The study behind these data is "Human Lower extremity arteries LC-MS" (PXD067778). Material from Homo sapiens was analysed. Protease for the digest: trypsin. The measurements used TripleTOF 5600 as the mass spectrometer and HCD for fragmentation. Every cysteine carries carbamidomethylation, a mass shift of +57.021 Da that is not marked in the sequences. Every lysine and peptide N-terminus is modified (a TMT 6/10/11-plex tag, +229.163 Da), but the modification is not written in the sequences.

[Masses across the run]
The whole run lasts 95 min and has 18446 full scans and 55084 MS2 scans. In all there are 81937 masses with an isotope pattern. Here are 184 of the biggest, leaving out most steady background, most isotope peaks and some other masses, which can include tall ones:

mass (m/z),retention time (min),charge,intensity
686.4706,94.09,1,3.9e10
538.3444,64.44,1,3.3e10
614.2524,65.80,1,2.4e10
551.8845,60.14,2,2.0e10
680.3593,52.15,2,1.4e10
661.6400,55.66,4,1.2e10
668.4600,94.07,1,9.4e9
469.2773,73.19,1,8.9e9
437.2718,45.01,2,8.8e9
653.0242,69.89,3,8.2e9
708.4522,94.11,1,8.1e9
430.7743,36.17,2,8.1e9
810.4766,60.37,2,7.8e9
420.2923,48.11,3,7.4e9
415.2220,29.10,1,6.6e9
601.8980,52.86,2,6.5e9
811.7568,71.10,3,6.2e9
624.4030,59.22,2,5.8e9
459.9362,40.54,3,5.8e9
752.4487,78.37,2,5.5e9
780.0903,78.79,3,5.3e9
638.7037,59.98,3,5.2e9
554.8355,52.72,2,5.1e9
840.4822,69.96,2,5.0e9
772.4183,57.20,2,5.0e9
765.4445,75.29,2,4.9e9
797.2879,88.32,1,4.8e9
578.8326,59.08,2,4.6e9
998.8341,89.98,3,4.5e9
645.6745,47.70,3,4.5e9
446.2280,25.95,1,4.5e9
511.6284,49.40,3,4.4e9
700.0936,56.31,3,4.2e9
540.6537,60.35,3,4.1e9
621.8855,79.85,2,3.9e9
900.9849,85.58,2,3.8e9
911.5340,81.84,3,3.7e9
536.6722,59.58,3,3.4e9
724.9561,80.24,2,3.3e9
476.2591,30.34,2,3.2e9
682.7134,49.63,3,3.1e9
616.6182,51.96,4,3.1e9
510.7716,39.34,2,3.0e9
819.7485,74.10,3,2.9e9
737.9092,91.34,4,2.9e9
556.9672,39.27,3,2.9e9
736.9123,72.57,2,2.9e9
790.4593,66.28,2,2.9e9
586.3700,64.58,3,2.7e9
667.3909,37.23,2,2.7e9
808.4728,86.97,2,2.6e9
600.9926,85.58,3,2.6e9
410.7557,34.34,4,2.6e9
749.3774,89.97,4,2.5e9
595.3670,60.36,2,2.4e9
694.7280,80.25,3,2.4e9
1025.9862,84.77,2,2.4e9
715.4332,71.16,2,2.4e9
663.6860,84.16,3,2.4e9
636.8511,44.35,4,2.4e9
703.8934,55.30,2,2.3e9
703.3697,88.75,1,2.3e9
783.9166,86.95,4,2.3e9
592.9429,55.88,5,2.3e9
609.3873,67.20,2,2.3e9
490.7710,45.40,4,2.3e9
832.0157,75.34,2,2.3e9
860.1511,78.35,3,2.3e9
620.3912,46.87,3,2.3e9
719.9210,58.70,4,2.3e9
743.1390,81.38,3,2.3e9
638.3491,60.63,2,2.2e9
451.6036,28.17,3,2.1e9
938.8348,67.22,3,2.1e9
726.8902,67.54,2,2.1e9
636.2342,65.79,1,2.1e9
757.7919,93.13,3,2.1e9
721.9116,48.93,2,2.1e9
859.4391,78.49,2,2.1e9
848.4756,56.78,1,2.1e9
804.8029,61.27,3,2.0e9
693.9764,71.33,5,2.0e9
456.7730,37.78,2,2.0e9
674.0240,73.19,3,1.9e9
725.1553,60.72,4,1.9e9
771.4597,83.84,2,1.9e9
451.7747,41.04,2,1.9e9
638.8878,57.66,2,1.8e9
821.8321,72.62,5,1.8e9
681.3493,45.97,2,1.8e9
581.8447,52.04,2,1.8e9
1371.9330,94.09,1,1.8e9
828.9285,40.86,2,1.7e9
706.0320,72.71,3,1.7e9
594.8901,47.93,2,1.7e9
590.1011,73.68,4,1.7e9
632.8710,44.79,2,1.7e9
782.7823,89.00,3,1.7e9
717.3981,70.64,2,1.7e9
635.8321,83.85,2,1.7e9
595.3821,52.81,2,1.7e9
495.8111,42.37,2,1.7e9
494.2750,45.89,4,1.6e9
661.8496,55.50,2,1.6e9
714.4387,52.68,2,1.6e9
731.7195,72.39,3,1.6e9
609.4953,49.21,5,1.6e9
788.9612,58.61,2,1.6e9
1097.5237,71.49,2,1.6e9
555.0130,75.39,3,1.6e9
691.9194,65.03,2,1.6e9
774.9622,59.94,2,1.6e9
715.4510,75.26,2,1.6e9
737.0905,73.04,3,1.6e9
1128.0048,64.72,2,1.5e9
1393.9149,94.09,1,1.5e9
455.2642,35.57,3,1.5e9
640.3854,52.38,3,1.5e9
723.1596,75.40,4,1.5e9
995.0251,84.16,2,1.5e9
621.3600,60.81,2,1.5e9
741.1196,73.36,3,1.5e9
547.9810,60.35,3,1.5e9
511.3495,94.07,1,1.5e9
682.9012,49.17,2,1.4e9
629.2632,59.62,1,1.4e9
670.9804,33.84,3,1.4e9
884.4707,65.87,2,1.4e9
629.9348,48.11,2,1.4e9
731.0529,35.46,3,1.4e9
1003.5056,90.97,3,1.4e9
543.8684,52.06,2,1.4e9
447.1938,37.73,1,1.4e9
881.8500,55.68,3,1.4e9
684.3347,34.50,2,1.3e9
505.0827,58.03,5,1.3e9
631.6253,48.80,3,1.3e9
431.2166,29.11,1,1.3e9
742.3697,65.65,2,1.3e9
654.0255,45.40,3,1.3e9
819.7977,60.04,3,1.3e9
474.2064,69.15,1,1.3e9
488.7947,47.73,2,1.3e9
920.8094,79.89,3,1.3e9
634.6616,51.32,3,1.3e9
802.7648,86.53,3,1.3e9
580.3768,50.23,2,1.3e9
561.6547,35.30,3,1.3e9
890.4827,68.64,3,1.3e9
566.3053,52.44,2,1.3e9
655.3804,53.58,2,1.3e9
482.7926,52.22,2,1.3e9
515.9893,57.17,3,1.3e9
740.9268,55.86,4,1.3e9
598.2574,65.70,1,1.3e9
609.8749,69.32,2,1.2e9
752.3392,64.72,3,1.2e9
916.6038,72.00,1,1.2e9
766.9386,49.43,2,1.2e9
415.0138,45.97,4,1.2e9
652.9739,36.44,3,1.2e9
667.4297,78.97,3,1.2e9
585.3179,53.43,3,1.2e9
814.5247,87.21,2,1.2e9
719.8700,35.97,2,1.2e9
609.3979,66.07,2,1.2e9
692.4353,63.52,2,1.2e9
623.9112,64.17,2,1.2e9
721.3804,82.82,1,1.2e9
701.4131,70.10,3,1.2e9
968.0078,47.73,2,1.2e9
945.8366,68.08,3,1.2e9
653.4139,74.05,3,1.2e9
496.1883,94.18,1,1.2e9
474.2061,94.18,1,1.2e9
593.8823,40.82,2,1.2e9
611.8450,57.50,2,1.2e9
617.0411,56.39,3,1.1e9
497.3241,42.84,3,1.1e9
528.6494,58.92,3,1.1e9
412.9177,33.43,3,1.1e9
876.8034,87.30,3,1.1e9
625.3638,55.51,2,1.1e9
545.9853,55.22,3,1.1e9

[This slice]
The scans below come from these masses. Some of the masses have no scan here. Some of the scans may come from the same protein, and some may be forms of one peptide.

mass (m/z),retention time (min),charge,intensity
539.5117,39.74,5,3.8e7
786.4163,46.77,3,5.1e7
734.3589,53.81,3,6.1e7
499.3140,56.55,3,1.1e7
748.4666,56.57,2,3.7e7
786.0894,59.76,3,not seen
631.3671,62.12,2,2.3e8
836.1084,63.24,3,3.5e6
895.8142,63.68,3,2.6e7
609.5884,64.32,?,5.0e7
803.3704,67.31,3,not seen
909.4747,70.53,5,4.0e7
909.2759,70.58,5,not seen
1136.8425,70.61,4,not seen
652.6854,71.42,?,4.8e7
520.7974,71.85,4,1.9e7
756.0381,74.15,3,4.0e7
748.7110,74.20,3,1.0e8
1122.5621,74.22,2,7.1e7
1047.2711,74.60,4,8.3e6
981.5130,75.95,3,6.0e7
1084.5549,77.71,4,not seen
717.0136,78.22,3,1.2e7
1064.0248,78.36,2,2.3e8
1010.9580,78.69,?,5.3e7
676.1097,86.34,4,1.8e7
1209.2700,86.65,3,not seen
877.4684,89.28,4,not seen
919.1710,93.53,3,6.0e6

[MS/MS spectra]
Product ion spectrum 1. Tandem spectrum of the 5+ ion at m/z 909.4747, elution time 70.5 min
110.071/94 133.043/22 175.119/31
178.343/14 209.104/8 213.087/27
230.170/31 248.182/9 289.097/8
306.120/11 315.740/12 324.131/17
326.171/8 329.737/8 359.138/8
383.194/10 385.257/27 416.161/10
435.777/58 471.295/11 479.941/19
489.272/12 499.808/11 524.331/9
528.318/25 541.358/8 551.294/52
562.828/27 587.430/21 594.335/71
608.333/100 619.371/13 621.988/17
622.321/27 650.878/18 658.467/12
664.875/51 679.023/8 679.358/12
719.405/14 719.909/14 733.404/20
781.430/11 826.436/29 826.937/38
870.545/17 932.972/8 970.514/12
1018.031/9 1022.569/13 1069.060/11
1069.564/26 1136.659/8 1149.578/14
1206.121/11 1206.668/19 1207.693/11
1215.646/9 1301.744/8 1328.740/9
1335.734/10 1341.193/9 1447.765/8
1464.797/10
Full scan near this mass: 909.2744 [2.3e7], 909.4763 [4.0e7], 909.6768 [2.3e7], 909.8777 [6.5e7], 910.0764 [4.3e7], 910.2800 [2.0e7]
Candidate: KAPDAGGCLHADPDLGVLCPTGCQLQEALLQ[Deamidated]QERPIR - 40%; else KAPDAGGCLHADPDLGVLCPTGCQLQ[Deamidated]EALLQQERPIR - 20%; else KAPDAGGCLHADPDLGVLCPTGCQLQEALLQQERPIR picked at isotope +1 - 15%; else KAPDAGGCLHADPDLGVLCPTGCQ[Deamidated]LQEALLQQERPIR - 10%
From: Fibrinogen beta chain (FGB, P02675)
Fragment assignments, taking the likeliest candidate:
y1 175.119
y3 385.257
y4 541.358
y16^2+ 970.514
y18^2+ 1069.564
y19^2+ 1149.578
y20^2+ 1206.121
b1 587.430
b2 658.467
b2^2+ 329.737
b4 870.545
b4^2+ 435.777
b5^2+ 471.295
b6^2+ 499.808
b7^2+ 528.318
b8^2+ 608.333
b9 1328.740
b9^2+ 664.875
b10^2+ 733.404
b10^3+ 489.272
b12^2+ 826.436
b12^3+ 551.294
b14^3+ 621.988
y4-NH3 524.331
y6-NH3 781.430
y8-H2O 1022.569
y10-NH3 1207.693
y11-H2O 1335.734
y12-NH3 1464.797
int(HA) 209.104
int(PD) 213.087
int(CQ) 289.097
int(HAD) 324.131
int(PDL) 326.171
int(CPT) 359.138
int(PDLG) 383.194
int(CPTG) 416.161
imm H 110.071
imm C(cam) 133.043
tag ion 230.170
b14^3+ isotope 622.321
b12^2+ isotope 826.937

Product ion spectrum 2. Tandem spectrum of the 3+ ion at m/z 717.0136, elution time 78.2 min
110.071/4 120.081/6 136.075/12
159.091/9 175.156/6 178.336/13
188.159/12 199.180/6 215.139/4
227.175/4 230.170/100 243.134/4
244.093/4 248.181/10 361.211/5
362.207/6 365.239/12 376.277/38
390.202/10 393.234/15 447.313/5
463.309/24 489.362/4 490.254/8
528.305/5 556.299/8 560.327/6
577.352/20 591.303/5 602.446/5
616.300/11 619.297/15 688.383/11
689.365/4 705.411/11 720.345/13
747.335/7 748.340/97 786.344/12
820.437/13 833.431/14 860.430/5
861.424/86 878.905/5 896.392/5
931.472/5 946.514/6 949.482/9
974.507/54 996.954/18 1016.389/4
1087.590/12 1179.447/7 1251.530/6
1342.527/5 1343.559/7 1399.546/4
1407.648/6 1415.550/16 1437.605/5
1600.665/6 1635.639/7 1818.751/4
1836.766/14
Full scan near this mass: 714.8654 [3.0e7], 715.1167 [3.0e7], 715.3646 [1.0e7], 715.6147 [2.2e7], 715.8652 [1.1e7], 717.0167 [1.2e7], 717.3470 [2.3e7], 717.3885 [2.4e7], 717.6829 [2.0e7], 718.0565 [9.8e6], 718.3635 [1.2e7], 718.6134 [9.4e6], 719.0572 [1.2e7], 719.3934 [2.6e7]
Candidate: YYWGGQYTWDMAK plus a sodium ion in place of a proton (+21.982 Da), site not determined - 40%
From: Fibrinogen beta chain (FGB, P02675), if the peptide is right
Fragment assignments:
y1 376.277
y2 447.313
y10 1407.648
y12^2+ 878.905
b1 393.234
b2 556.299
a1 365.239
a2 528.305
imm Y 136.075
imm W 159.091
tag ion 230.170

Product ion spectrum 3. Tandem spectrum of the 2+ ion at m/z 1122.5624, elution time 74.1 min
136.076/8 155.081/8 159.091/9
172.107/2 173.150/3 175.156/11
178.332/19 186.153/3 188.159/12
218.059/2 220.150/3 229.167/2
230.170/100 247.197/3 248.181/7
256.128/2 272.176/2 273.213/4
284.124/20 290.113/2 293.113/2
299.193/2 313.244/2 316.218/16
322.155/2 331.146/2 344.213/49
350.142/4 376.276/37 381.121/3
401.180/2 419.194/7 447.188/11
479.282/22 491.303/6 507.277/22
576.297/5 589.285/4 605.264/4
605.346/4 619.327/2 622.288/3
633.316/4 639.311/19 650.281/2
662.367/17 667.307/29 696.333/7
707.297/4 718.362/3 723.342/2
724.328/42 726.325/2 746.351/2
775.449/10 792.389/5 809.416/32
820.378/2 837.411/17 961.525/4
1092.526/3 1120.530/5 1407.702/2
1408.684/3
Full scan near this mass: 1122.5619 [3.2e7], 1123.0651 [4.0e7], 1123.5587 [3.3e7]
Candidate: NYCGLPGEYWLGNDK - 99%
From: Fibrinogen beta chain (FGB, P02675)
Fragment assignments:
y1 376.276
y2 491.303
y3 605.346
y4 662.367
y5 775.449
y6 961.525
y10 1407.702
b1 344.213
b2 507.277
b3 667.307
b4 724.328
b5 837.411
b8 1120.530
b3-NH3 650.281
b4-NH3 707.297
a1 316.218
a2 479.282
a3 639.311
a4 696.333
a5 809.416
int(PG) 155.081
int(CG) 218.059
int(PGE) 284.124
int(EY) 293.113
int(CGL) 331.146
int(YCG) 381.121
int(PGEY) 447.188
int(PGEYWL) 746.351
imm Y 136.076
imm W 159.091
tag ion 230.170

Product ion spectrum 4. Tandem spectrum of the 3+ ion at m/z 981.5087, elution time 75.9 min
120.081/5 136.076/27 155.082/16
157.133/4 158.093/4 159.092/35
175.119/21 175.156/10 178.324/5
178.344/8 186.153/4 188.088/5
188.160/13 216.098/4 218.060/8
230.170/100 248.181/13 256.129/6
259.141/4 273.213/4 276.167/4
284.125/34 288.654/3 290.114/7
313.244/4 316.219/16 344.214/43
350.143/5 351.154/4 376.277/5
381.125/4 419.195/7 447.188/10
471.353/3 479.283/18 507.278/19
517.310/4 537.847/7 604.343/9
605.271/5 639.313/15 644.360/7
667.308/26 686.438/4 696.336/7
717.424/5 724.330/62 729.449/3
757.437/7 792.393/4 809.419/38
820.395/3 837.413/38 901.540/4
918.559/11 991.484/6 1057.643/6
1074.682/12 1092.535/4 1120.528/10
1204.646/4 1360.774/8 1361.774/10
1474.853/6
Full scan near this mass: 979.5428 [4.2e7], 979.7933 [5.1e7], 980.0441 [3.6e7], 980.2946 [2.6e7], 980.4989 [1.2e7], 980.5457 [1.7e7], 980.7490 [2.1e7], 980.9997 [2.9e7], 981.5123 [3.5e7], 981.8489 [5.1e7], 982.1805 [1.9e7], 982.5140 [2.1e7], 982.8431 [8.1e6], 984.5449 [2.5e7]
Against scan 3, the neutral mass is about 698.39 Da heavier. Shared peaks include that scan's b1, b2, b3, b4, b5 and b8. Moved by the same mass: that scan's y1 to 1074.682 (y7 here), y4 to 1360.774 (y10 here).
Candidate: NYCGLPGEYWLGNDKISQLTR - 90%
From: Fibrinogen beta chain (FGB, P02675)
Fragment assignments:
y1 175.119
y2 276.167
y4 517.310
y5 604.343
y6 717.424
y7 1074.682
y7^2+ 537.847
y10 1360.774
b1 344.214
b2 507.278
b3 667.308
b4 724.330
b5 837.413
b7 991.484
b8 1120.528
y1-NH3 158.093
y2-NH3 259.141
b5-NH3 820.395
a1 316.219
a2 479.283
a3 639.313
a4 696.336
a5 809.419
a8 1092.535
int(PG) 155.082
int(SQ) 216.098
int(CG) 218.060
int(PGE) 284.125
int(YCG) 381.125
int(PGEY) 447.188
int(KI) 471.353
int(GNDK) 644.360
int(KISQ) 686.438
imm Y 136.076
imm W 159.092
tag ion 230.170
y10 isotope 1361.774

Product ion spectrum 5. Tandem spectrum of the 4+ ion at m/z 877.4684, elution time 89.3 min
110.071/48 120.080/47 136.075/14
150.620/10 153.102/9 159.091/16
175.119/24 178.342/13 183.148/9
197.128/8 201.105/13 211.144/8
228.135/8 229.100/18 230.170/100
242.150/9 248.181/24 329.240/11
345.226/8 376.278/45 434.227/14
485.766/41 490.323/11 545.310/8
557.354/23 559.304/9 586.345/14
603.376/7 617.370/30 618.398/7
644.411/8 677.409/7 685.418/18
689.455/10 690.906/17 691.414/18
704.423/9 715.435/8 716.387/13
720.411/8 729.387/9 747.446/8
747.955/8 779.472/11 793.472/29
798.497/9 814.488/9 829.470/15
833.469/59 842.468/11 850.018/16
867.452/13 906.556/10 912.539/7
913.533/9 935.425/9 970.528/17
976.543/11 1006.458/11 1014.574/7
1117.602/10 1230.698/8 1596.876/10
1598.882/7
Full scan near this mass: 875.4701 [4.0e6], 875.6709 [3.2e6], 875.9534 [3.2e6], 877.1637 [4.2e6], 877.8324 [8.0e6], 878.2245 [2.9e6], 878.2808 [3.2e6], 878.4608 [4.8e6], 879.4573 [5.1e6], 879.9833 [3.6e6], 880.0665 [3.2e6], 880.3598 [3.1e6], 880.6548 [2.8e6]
Candidate: VLELDNVKSEIIPMFSNLASDEQDSVR - 90%
From: Serine/threonine-protein phosphatase 2A 65 kDa regulatory subunit A alpha isoform (PPP2R1A, P30153)
Fragment assignments:
y1 175.119
y8 935.425
y9 1006.458
b1 329.240
b6 913.533
b8^2+ 685.418
b10^2+ 793.472
b11^2+ 850.018
b12^2+ 906.556
imm F 120.080
tag ion 230.170

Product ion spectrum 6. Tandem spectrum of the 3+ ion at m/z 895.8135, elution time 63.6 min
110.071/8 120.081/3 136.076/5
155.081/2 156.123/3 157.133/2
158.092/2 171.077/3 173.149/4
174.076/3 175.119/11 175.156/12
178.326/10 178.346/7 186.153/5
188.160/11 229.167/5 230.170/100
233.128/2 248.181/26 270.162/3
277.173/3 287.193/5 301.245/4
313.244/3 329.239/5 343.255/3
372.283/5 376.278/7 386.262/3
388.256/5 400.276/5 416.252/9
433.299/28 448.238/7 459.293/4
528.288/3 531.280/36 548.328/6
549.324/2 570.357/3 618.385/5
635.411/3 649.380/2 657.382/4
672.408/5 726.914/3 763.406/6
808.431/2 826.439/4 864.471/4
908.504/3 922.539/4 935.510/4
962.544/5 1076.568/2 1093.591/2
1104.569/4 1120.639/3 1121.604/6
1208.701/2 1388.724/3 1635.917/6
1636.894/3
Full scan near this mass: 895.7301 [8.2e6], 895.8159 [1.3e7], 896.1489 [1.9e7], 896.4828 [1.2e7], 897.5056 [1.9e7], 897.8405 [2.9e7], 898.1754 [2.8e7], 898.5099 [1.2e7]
Candidate: WDPYKQGFGNVATNTDGK - 99%
From: Fibrinogen beta chain (FGB, P02675)
Fragment assignments:
y1 376.278
y2 433.299
y3 548.328
y4 649.380
y6 864.471
y7 935.510
b1 416.252
b2 531.280
b10^2+ 826.439
a1 388.256
int(PYK) 618.385
imm F 120.081
imm Y 136.076
tag ion 230.170

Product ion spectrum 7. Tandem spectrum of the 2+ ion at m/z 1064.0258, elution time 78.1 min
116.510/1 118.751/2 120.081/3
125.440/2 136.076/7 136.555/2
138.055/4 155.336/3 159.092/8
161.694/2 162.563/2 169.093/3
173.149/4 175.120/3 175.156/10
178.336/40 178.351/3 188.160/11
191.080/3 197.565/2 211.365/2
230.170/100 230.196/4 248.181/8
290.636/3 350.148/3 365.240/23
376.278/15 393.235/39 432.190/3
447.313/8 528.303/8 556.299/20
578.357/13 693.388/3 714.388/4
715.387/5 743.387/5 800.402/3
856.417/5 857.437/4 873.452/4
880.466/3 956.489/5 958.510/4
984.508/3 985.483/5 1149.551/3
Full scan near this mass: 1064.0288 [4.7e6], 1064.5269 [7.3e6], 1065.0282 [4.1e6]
Candidate: YYWGGQYTWDMAK - 99%
From: Fibrinogen beta chain (FGB, P02675)
Fragment assignments:
y1 376.278
y2 447.313
y3 578.357
y4 693.388
b1 393.235
b2 556.299
b5 856.417
a1 365.240
a2 528.303
a3 714.388
imm Y 136.076
imm W 159.092
tag ion 230.170

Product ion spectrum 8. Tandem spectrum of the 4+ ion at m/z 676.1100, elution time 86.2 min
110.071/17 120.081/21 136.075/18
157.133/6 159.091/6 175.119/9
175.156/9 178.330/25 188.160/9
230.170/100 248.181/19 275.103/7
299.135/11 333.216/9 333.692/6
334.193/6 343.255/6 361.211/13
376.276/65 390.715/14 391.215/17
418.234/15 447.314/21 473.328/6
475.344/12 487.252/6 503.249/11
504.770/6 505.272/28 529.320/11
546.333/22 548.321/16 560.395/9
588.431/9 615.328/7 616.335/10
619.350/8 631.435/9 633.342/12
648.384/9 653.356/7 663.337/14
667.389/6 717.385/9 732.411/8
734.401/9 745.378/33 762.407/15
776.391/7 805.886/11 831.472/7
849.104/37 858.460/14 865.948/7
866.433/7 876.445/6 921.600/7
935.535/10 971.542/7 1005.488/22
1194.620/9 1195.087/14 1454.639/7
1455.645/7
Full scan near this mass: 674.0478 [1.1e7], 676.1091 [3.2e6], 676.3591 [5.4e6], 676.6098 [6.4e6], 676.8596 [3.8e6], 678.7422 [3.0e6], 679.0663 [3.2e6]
Candidate: MGPTELLIEMEDWKGDK with a sodium ion in place of a proton (+21.982 Da) (unlocalised) - 90%
From: Fibrinogen beta chain (FGB, P02675)
Fragment assignments:
y1 376.276
y3 548.321
y5^2+ 546.333
y10^2+ 865.948
y11^3+ 615.328
b1 361.211
b2 418.234
b4 616.335
b5 745.378
b6 858.460
b7 971.542
a1 333.216
a5 717.385
imm W 159.091
tag ion 230.170

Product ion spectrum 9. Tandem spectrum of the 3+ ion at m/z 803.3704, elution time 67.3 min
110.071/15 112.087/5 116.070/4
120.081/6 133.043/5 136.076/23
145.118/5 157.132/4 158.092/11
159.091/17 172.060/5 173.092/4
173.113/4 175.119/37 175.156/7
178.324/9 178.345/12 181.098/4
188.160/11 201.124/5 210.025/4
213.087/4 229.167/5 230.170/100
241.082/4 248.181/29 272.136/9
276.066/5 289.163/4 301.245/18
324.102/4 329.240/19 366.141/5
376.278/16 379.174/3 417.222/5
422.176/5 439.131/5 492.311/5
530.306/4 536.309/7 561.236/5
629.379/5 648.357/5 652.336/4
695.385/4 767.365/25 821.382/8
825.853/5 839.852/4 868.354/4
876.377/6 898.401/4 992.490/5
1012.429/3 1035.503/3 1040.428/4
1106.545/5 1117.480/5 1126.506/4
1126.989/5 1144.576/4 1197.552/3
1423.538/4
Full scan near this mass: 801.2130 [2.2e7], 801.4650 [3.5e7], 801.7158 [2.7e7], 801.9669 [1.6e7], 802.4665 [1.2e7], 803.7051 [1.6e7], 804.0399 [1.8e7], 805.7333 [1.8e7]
Candidate: VYCDMNTENGGWTVIQNR + a sodium ion in place of a proton (+21.982 Da) (site open) - 90%
From: Fibrinogen beta chain (FGB, P02675)
Fragment assignments:
y1 175.119
y2 289.163
y3 417.222
y4 530.306
y5 629.379
y10 1144.576
y14^2+ 821.382
y17^2+ 1040.428
b1 329.240
b2 492.311
b3 652.336
b4 767.365
b5 898.401
b6 1012.429
y1-NH3 158.092
y2-NH3 272.136
a1 301.245
int(YCD) 439.131
imm R-NH3 112.087
imm C(cam) 133.043
imm Y 136.076
imm W 159.091
tag ion 230.170

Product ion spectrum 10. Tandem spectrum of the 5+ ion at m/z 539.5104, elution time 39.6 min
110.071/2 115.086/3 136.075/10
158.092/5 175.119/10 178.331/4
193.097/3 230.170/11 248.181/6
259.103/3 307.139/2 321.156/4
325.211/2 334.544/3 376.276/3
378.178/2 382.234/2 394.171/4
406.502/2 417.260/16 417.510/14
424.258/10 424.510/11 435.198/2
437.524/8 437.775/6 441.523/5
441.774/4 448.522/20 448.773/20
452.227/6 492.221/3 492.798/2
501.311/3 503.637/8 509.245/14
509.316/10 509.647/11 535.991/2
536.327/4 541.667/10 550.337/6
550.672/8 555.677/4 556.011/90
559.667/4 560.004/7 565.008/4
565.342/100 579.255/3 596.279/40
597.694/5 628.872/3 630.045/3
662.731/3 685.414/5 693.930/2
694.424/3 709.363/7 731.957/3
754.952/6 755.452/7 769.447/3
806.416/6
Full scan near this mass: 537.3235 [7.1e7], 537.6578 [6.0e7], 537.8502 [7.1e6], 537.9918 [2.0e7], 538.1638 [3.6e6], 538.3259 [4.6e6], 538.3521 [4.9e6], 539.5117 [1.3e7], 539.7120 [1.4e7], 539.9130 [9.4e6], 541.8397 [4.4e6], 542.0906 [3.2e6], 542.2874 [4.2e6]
Candidate: KREEAPSLRPAPPPISGGGYR - 99%
From: Fibrinogen beta chain (FGB, P02675)
Fragment assignments:
y1 175.119
y4 452.227
y5 509.245
y6 596.279
y7 709.363
y8 806.416
b4^2+ 501.311
b4^3+ 334.544
b7^2+ 628.872
b8^2+ 685.414
b9^3+ 509.316
b10^3+ 541.667
b11^3+ 565.342
b12^3+ 597.694
b13^3+ 630.045
y1-NH3 158.092
y2-NH3 321.156
y3-NH3 378.178
y4-NH3 435.198
y5-NH3 492.221
y6-NH3 579.255
b4-NH3^2+ 492.798
b9-NH3^2+ 754.952
int(SGGG) 259.103
imm Y 136.075
tag ion 230.170
b9^3+ isotope 509.647
b9-NH3^2+ isotope 755.452

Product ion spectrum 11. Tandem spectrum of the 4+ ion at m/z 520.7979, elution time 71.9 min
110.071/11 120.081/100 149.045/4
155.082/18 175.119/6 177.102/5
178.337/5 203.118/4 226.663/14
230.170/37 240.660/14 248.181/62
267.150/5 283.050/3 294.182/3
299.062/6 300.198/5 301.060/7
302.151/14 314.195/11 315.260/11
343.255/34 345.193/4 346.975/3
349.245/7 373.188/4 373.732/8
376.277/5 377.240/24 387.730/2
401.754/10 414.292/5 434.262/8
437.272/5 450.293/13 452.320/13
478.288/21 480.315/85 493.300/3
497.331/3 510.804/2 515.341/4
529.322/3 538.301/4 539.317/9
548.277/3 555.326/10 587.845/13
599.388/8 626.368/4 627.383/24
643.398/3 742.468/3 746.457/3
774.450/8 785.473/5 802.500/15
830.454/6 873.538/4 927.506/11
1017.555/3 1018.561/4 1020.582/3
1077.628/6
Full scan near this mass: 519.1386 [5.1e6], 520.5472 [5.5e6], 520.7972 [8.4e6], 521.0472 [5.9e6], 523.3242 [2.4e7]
Candidate: unidentified

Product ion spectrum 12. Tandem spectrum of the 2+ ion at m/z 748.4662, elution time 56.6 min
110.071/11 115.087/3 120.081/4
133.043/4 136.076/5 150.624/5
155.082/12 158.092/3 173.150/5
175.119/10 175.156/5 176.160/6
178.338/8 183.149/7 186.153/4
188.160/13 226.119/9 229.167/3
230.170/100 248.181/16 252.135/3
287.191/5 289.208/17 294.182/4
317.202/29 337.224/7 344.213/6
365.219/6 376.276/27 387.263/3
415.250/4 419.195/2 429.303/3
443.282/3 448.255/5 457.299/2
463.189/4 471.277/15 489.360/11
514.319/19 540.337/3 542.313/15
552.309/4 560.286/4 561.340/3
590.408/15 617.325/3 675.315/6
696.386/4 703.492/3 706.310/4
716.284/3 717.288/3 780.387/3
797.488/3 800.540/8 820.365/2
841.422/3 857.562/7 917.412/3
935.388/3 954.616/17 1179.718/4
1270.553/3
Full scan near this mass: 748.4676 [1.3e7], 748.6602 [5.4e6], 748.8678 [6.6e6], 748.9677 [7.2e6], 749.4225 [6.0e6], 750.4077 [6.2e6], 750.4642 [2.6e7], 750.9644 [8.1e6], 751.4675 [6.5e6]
Candidate: SPGAPGPLTLK - 99%
From: Zyxin (ZYX, Q15942)
Fragment assignments:
y1 376.276
y2 489.360
y3 590.408
y4 703.492
y5 800.540
y6 857.562
y7 954.616
y10 1179.718
b1 317.202
b3 471.277
b4 542.313
b6 696.386
a1 289.208
a3 443.282
a4 514.319
int(PGA) 226.119
int(PGP) 252.135
int(PGPL) 365.219
tag ion 230.170

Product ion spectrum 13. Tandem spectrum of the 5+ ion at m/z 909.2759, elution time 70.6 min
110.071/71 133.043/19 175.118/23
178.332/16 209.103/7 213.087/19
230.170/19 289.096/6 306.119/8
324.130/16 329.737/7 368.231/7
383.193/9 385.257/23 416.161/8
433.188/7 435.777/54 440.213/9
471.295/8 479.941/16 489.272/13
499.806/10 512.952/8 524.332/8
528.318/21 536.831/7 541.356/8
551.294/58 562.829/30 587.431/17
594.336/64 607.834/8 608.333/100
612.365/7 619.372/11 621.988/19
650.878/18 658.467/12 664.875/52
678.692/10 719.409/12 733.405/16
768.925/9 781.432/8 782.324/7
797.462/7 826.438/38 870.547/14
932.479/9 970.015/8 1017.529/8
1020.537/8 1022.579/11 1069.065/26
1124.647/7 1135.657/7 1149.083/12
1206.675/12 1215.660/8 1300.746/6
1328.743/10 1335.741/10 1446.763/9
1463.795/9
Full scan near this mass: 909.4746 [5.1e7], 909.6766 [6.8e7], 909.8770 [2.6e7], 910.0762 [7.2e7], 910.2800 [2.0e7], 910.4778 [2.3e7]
Candidate: KAPDAGGCLHADPDLGVLCPTGCQLQEALLQQERPIR - 99%
From: Fibrinogen beta chain (FGB, P02675)
Fragment assignments:
y1 175.118
y3 385.257
y4 541.356
y10^2+ 612.365
y13^2+ 797.462
y16^2+ 970.015
y17^2+ 1020.537
y18^2+ 1069.065
y19^2+ 1149.083
b1 587.431
b2 658.467
b2^2+ 329.737
b4 870.547
b4^2+ 435.777
b5^2+ 471.295
b6^2+ 499.806
b7^2+ 528.318
b8 1215.660
b8^2+ 608.333
b9 1328.743
b9^2+ 664.875
b10^2+ 733.405
b10^3+ 489.272
b11^2+ 768.925
b11^3+ 512.952
b12^2+ 826.438
b12^3+ 551.294
b14^2+ 932.479
b14^3+ 621.988
b16^2+ 1017.529
b16^3+ 678.692
y3-NH3 368.231
y4-NH3 524.332
y6-NH3 781.432
y8-NH3 1022.579
y9-NH3 1135.657
y11-NH3 1335.741
y12-NH3 1463.795
a9 1300.746
int(HA) 209.103
int(PD) 213.087
int(CQ) 289.096
int(HAD) 324.130
int(PDLG) 383.193
int(CPTG) 416.161
imm H 110.071
imm C(cam) 133.043
tag ion 230.170

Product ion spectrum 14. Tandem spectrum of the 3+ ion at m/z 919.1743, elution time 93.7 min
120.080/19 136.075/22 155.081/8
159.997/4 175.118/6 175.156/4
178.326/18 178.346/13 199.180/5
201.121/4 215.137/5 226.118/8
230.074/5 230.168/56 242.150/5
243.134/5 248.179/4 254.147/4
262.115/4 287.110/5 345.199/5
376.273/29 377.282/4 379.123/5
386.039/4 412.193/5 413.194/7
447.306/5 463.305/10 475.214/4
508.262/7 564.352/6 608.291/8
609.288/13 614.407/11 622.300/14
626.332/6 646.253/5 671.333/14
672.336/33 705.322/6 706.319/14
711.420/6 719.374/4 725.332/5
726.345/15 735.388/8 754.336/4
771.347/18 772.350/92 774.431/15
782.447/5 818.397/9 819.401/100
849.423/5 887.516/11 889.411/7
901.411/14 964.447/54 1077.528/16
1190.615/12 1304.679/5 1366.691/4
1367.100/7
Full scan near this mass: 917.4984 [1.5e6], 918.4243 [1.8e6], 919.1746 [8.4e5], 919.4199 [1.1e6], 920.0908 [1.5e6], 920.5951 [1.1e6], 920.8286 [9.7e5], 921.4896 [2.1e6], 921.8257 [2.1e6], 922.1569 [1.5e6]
Candidate: DYNLNDILLQLGIEEAFTSK picked at isotope +1 - 99%
From: Alpha-1-antichymotrypsin (SERPINA3, P01011)
Fragment assignments:
y1 376.273
y2 463.305
y3 564.352
y4 711.420
y5 782.447
b1 345.199
b2 508.262
b3 622.300
b4 735.388
b5 849.423
b6 964.447
b7 1077.528
b8 1190.615
y12-NH3^2+ 774.431
y14-NH3^2+ 887.516
imm F 120.080
imm Y 136.075
tag ion 230.168

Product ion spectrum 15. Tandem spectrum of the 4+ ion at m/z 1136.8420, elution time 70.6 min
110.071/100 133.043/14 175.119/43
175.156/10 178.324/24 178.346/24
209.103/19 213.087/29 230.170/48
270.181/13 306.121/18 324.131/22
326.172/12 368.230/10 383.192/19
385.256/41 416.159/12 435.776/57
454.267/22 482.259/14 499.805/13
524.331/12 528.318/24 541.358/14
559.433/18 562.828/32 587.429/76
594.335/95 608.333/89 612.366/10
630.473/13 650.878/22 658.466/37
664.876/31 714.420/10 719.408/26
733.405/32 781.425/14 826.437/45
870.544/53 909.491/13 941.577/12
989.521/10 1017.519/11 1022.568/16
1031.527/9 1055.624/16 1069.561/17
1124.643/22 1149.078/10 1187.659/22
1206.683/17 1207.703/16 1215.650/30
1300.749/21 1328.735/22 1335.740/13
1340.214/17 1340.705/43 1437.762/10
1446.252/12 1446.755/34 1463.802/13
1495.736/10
Candidate: KAPDAGGCLHADPDLGVLCPTGCQLQEALLQQERPIR picked at isotope +2 - 85%
From: Fibrinogen beta chain (FGB, P02675)
Fragment assignments:
y1 175.119
y3 385.256
y4 541.358
y10^2+ 612.366
y19^2+ 1149.078
y23^2+ 1340.214
y25^2+ 1446.252
b1 587.429
b2 658.466
b4 870.544
b4^2+ 435.776
b5 941.577
b6^2+ 499.805
b7 1055.624
b7^2+ 528.318
b8 1215.650
b8^2+ 608.333
b9 1328.735
b9^2+ 664.876
b10^2+ 733.405
b12^2+ 826.437
b16^2+ 1017.519
y3-NH3 368.230
y4-NH3 524.331
y6-NH3 781.425
y7-NH3 909.491
y8-NH3 1022.568
y10-NH3 1206.683
y11-NH3 1335.740
y12-NH3 1463.802
a1 559.433
a2 630.473
a8 1187.659
a9 1300.749
int(HA) 209.103
int(PD) 213.087
int(LGV) 270.181
int(HAD) 324.131
int(PDL) 326.172
int(PDLG) 383.192
int(CPTG) 416.159
int(PDLGV) 482.259
imm H 110.071
imm C(cam) 133.043
tag ion 230.170
y23^2+ isotope 1340.705
y25^2+ isotope 1446.755

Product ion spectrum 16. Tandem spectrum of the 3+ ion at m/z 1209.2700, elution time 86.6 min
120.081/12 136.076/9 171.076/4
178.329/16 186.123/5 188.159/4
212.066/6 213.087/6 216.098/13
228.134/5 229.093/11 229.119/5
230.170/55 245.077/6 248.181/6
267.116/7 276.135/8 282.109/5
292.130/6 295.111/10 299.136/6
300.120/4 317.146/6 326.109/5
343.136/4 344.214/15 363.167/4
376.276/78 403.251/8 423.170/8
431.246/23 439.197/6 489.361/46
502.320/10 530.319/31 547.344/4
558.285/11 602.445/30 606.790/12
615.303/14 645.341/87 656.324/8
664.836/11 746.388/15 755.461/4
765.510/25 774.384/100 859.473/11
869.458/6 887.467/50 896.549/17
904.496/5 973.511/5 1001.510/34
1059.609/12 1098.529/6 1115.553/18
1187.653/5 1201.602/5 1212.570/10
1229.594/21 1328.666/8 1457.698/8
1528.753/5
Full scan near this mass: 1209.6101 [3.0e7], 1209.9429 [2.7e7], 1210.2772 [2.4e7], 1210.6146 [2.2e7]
Candidate: NSVDELNNNVEAVSQTSSSSFQYMYLLK - 90%
From: Fibrinogen beta chain (FGB, P02675)
Fragment assignments:
y1 376.276
y2 489.361
y3 602.445
y4 765.510
y5 896.549
y6 1059.609
b1 344.214
b2 431.246
b3 530.319
b4 645.341
b5 774.384
b6 887.467
b7 1001.510
b8 1115.553
b9 1229.594
b10 1328.666
b11 1457.698
b12 1528.753
y10-NH3^2+ 746.388
b6-H2O 869.458
b8-NH3 1098.529
b9-NH3 1212.570
a2 403.251
a3 502.320
a6 859.473
a7 973.511
a9 1201.602
int(SQ) 216.098
int(LN) 228.134
int(NN) 229.093
int(VE) 229.119
int(DE) 245.077
int(YM-CO) 267.116
int(FQ) 276.135
int(QY) 292.130
int(YM) 295.111
int(SQT-H2O) 299.136
int(SQT) 317.146
int(NNN) 343.136
int(SFQ) 363.167
int(QYM) 423.170
int(FQY) 439.197
imm F 120.081
imm Y 136.076
tag ion 230.170

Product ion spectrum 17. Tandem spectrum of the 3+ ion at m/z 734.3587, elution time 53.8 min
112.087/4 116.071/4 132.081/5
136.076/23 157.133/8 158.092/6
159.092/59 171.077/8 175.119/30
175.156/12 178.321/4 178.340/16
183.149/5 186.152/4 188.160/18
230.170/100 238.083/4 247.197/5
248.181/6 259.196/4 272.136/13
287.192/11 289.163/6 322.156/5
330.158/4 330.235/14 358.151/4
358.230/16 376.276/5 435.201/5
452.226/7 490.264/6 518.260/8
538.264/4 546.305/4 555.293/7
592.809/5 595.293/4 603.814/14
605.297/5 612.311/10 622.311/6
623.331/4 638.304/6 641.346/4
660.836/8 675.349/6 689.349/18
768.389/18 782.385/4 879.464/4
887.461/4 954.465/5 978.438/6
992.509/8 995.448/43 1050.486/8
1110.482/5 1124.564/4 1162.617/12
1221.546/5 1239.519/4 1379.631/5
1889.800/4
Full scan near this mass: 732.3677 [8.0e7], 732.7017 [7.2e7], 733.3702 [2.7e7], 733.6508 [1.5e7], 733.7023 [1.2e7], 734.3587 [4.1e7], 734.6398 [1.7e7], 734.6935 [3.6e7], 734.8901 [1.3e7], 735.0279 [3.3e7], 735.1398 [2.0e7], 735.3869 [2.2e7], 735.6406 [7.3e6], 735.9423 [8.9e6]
Candidate: QCSKEDGGGWWYNR - 99%
From: Fibrinogen beta chain (FGB, P02675)
Fragment assignments:
y1 175.119
y2 289.163
y3 452.226
y4 638.304
y8 995.448
y9 1110.482
y10 1239.519
b1 358.230
b2 518.260
b3 605.297
b5^2+ 546.305
b6^2+ 603.814
b8^2+ 660.836
b9^2+ 689.349
b10^2+ 782.385
y1-NH3 158.092
y2-NH3 272.136
y3-NH3 435.201
b6-NH3^2+ 595.293
a1 330.235
a2 490.264
int(GGGW) 358.151
imm R-NH3 112.087
imm Y 136.076
imm W 159.092
tag ion 230.170

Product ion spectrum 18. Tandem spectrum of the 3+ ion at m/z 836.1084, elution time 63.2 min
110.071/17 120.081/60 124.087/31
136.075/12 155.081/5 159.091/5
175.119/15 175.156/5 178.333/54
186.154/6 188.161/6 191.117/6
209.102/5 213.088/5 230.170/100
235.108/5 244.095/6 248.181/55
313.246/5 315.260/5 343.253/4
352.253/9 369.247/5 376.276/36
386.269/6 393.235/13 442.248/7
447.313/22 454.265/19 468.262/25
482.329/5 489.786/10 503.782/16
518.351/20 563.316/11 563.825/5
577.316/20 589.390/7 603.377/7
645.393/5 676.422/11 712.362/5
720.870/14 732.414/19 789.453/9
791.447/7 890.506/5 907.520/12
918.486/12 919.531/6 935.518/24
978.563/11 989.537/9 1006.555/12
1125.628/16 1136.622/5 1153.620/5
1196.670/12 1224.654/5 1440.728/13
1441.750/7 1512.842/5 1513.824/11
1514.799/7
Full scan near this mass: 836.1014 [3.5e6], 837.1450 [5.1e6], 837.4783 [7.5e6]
Candidate: RLYGSEAFATDFQDSAAAK - 99%
From: Alpha-1-antichymotrypsin (SERPINA3, P01011)
Fragment assignments:
y1 376.276
y2 447.313
y3 518.351
y4 589.390
y5 676.422
y6 791.447
b1 386.269
b6 935.518
b6^2+ 468.262
b7 1006.555
b7^2+ 503.782
b8 1153.620
b8^2+ 577.316
b9 1224.654
b11 1440.728
b11^2+ 720.870
b2-NH3 482.329
b3-NH3 645.393
b5-NH3 789.453
b6-NH3 918.486
b7-NH3 989.537
b11-NH3^2+ 712.362
a6 907.520
a7 978.563
a8 1125.628
a9 1196.670
imm F 120.081
imm Y 136.075
tag ion 230.170

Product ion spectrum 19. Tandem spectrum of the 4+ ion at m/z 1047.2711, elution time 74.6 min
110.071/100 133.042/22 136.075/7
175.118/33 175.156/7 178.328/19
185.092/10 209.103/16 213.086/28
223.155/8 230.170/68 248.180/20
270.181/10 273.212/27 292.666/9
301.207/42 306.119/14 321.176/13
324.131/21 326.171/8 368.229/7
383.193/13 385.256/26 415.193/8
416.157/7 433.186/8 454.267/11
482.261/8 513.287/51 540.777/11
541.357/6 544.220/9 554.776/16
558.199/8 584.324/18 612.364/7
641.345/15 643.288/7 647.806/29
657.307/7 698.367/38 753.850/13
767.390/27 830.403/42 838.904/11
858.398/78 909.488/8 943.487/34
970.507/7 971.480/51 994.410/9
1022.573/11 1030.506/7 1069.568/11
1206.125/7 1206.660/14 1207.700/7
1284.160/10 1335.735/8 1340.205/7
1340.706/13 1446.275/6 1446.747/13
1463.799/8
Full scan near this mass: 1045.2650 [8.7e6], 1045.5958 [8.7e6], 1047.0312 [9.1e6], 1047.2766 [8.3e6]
Compared with scan 13, this peptide measures about 356.29 Da lighter. The peaks in common include scan 13's y1, y3, y4 and y10^2+.
Candidate: APDAGGCLHADPDLGVLCPTGCQ[Deamidated]LQEALLQQERPIR - 70%; else APDAGGCLHADPDLGVLCPTGCQLQ[Deamidated]EALLQQERPIR - 25%
Localization is not certain.
From: Fibrinogen beta chain (FGB, P02675)
Fragment assignments, taking the likeliest candidate:
y1 175.118
y3 385.256
y4 541.357
y10^2+ 612.364
y16^2+ 970.507
y18^2+ 1069.568
y20^2+ 1206.125
y22^2+ 1284.160
y23^2+ 1340.706
y25^2+ 1446.747
b1 301.207
b3 513.287
b4 584.324
b5 641.345
b6 698.367
b7 858.398
b8 971.480
b9^2+ 554.776
b11^2+ 647.806
b13^2+ 753.850
b15^2+ 838.904
y3-NH3 368.229
y7-NH3 909.488
y8-NH3 1022.573
y11-NH3 1335.735
y12-NH3 1463.799
a1 273.212
a7 830.403
a8 943.487
int(PD-CO) 185.092
int(HA) 209.103
int(PD) 213.086
int(LGV) 270.181
int(HAD) 324.131
int(PDL) 326.171
int(PDLG) 383.193
int(CPTG) 416.157
int(PDLGV) 482.261
int(PDAGGC) 558.199
imm H 110.071
imm C(cam) 133.042
tag ion 230.170

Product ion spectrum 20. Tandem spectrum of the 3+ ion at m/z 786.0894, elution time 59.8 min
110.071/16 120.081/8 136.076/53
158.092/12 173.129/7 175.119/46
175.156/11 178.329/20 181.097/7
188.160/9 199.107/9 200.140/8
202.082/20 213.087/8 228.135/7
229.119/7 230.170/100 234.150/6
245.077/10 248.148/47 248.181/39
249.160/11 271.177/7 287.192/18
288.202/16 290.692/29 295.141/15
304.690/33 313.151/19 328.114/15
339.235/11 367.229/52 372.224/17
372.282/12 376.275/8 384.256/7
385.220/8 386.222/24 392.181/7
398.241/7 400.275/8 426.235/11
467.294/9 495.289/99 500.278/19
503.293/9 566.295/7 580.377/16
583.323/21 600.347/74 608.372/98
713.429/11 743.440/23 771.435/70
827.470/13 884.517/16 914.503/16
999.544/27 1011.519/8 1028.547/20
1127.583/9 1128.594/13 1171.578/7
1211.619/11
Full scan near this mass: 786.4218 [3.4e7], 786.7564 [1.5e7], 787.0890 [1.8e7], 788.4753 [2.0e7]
Candidate: HQLYIDETVNSNIPTNLR - 99%
From: Fibrinogen beta chain (FGB, P02675)
Fragment assignments:
y1 175.119
y2 288.202
y4 503.293
y5 600.347
y6 713.429
y7 827.470
y8 914.503
y9 1028.547
b1 367.229
b2 495.289
b2^2+ 248.148
b3 608.372
b3^2+ 304.690
b4 771.435
b4^2+ 386.222
b5 884.517
b6 999.544
b6^2+ 500.278
b7 1128.594
y1-NH3 158.092
y2-NH3 271.177
y3-NH3 385.220
y5-NH3 583.323
y9-NH3 1011.519
b8-H2O 1211.619
a1 339.235
a2 467.294
a3 580.377
a4 743.440
int(PT-H2O) 181.097
int(PT) 199.107
int(NI-CO) 200.140
int(NS) 202.082
int(NI) 228.135
int(ID) 229.119
int(DE) 245.077
int(PTN-H2O) 295.141
int(PTN) 313.151
int(YID) 392.181
int(NIPT) 426.235
imm H 110.071
imm Y 136.076
tag ion 230.170

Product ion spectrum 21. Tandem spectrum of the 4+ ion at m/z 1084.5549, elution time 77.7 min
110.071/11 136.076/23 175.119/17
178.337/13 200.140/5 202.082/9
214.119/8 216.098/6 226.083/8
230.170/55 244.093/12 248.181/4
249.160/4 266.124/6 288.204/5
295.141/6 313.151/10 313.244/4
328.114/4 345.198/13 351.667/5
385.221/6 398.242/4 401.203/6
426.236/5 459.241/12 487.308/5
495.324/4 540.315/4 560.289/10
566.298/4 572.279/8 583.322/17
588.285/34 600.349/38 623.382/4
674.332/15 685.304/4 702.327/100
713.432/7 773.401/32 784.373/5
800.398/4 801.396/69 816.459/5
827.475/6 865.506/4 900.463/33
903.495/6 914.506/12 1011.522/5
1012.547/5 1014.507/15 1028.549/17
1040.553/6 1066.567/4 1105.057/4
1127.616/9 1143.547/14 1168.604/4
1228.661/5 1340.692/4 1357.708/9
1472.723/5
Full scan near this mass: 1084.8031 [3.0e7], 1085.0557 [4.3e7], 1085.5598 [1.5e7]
Relative to scan 20, this peptide measures about 1978.94 Da heavier. Shared peaks include that scan's y1, y2, y5, y6, y7, y8 and y9.
Candidate: DNENVVNEYSSELEKHQLYIDETVNSNIPTNLR - 99%
From: Fibrinogen beta chain (FGB, P02675)
Fragment assignments:
y1 175.119
y2 288.204
y5 600.349
y6 713.432
y7 827.475
y8 914.506
y9 1028.549
y10 1127.616
y11 1228.661
y12 1357.708
b1 345.198
b2 459.241
b3 588.285
b4 702.327
b5 801.396
b6 900.463
b7 1014.507
b8 1143.547
b15^2+ 1105.057
y3-NH3 385.221
y5-NH3 583.322
y9-NH3 1011.522
y12-NH3 1340.692
b4-NH3 685.304
b5-NH3 784.373
a3 560.289
a4 674.332
a5 773.401
int(NS) 202.082
int(NV) 214.119
int(TN) 216.098
int(NE-H2O) 226.083
int(NE) 244.093
int(HQ) 266.124
int(PTN-H2O) 295.141
int(PTN) 313.151
int(NIPT) 426.236
int(EK) 487.308
int(KH) 495.324
int(KHQ) 623.382
imm H 110.071
imm Y 136.076
tag ion 230.170

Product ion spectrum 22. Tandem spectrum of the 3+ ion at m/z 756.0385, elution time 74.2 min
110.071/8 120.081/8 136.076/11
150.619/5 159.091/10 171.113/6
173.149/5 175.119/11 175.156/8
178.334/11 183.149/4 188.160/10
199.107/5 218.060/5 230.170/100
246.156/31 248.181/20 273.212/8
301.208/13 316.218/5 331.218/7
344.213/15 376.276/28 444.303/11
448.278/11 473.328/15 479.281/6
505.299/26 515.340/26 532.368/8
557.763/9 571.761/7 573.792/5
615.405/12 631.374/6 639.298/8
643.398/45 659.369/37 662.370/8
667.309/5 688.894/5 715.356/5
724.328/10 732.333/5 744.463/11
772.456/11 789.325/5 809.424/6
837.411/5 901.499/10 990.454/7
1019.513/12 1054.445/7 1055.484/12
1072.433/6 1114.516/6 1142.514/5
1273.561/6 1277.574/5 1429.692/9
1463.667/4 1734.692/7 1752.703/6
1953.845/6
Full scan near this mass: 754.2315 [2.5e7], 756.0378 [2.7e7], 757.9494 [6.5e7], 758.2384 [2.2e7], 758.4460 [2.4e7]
Against scan 3, the neutral mass is about 21.98 Da heavier. The peaks in common include scan 3's b1, b3, b4, b5, y1 and y4. Moved by the same mass: scan 3's b8 to 1142.514, y10 to 1429.692.
Candidate: NYCGLPGEYWLGNDK + a sodium ion in place of a proton (+21.982 Da) (site open) - 90%
From: Fibrinogen beta chain (FGB, P02675)
Fragment assignments:
y1 376.276
y2^2+ 246.156
y4 662.370
y10 1429.692
y10^2+ 715.356
b1 344.213
b3 667.309
b4 724.328
b5 837.411
b8 1142.514
a1 316.218
a2 479.281
a5 809.424
a8 1114.516
imm Y 136.076
imm W 159.091
tag ion 230.170

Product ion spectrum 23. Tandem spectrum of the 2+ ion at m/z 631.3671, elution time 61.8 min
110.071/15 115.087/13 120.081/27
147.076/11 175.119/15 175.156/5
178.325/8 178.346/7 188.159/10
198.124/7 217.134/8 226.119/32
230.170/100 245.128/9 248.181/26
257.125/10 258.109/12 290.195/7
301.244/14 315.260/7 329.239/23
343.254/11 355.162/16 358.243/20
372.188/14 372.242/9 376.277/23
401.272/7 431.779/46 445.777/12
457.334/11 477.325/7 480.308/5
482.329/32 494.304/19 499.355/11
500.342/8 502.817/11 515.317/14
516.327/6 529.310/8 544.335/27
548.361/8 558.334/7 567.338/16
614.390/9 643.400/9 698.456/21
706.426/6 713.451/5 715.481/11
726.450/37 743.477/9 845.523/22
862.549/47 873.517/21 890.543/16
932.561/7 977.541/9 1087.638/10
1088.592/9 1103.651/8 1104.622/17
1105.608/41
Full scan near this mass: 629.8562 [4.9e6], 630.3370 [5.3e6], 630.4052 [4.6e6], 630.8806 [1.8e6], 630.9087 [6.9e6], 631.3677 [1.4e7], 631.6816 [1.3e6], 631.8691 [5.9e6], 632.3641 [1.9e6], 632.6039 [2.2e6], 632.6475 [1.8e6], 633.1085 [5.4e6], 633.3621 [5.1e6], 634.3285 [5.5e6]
Candidate: IRPFFPQQ - 99%
From: Fibrinogen beta chain (FGB, P02675)
Fragment assignments:
y1 147.076
y3 372.188
b1 343.254
b2 499.355
b4 743.477
b4^2+ 372.242
b5 890.543
b5^2+ 445.777
b6^2+ 494.304
b7^2+ 558.334
y2-H2O 257.125
y2-NH3 258.109
y3-NH3 355.162
b2-NH3 482.329
b4-NH3 726.450
b5-NH3 873.517
a1 315.260
a4 715.481
a5 862.549
imm F 120.081
tag ion 230.170

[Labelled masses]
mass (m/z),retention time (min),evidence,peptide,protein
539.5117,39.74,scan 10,KREEAPSLRPAPPPISGGGYR,FGB
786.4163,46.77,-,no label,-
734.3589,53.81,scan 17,QCSKEDGGGWWYNR,FGB
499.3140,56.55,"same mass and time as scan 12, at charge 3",SPGAPGPLTLK,ZYX
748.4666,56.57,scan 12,SPGAPGPLTLK,ZYX
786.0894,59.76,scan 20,HQLYIDETVNSNIPTNLR,FGB
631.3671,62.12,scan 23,IRPFFPQQ,FGB
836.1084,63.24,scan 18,RLYGSEAFATDFQDSAAAK,SERPINA3
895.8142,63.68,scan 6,WDPYKQGFGNVATNTDGK,FGB
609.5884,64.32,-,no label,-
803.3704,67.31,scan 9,"VYCDMNTENGGWTVIQNR plus a sodium ion in place of a proton (+21.982 Da), site not determined",FGB
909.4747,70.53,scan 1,KAPDAGGCLHADPDLGVLCPTGCQLQEALLQ[Deamidated]QERPIR (modification uncertain),FGB
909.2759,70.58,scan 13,KAPDAGGCLHADPDLGVLCPTGCQLQEALLQQERPIR,FGB
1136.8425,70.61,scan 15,KAPDAGGCLHADPDLGVLCPTGCQLQEALLQQERPIR picked at isotope +2,FGB
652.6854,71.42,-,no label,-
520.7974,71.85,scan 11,no label,-
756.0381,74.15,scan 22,"NYCGLPGEYWLGNDK, carrying a sodium ion in place of a proton (+21.982 Da) at an undetermined site",FGB
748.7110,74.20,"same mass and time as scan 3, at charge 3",NYCGLPGEYWLGNDK,FGB
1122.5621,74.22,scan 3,NYCGLPGEYWLGNDK,FGB
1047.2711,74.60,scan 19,APDAGGCLHADPDLGVLCPTGCQ[Deamidated]LQEALLQQERPIR (site uncertain),FGB
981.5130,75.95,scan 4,NYCGLPGEYWLGNDKISQLTR,FGB
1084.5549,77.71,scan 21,DNENVVNEYSSELEKHQLYIDETVNSNIPTNLR,FGB
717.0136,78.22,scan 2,"YYWGGQYTWDMAK plus a sodium ion in place of a proton (+21.982 Da), site not determined (only a guess)","FGB, if the peptide is right"
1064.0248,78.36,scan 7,YYWGGQYTWDMAK,FGB
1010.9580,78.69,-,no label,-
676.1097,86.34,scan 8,MGPTELLIEMEDWKGDK + a sodium ion in place of a proton (+21.982 Da) (site open),FGB
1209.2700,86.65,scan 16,NSVDELNNNVEAVSQTSSSSFQYMYLLK,FGB
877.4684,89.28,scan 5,VLELDNVKSEIIPMFSNLASDEQDSVR,PPP2R1A
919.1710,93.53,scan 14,DYNLNDILLQLGIEEAFTSK picked at isotope +1,SERPINA3

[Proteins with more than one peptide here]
- Scans 1, 3, 4, 6, 7, 8, 9, 10, 13, 15, 16, 17, 19, 20, 21, 22 and 23: 14 peptides of Fibrinogen beta chain (FGB, P02675). These scans cover residues 52-72, 88-152, 164-196, 268-285, 296-351, 423-436, 446-458 and 484-491 of its 491 residues. Scan 2 may belong here too.
- Scans 14 and 18: 2 peptides of Alpha-1-antichymotrypsin (SERPINA3, P01011). These scans cover residues 159-177 and 321-340 of its 423 residues.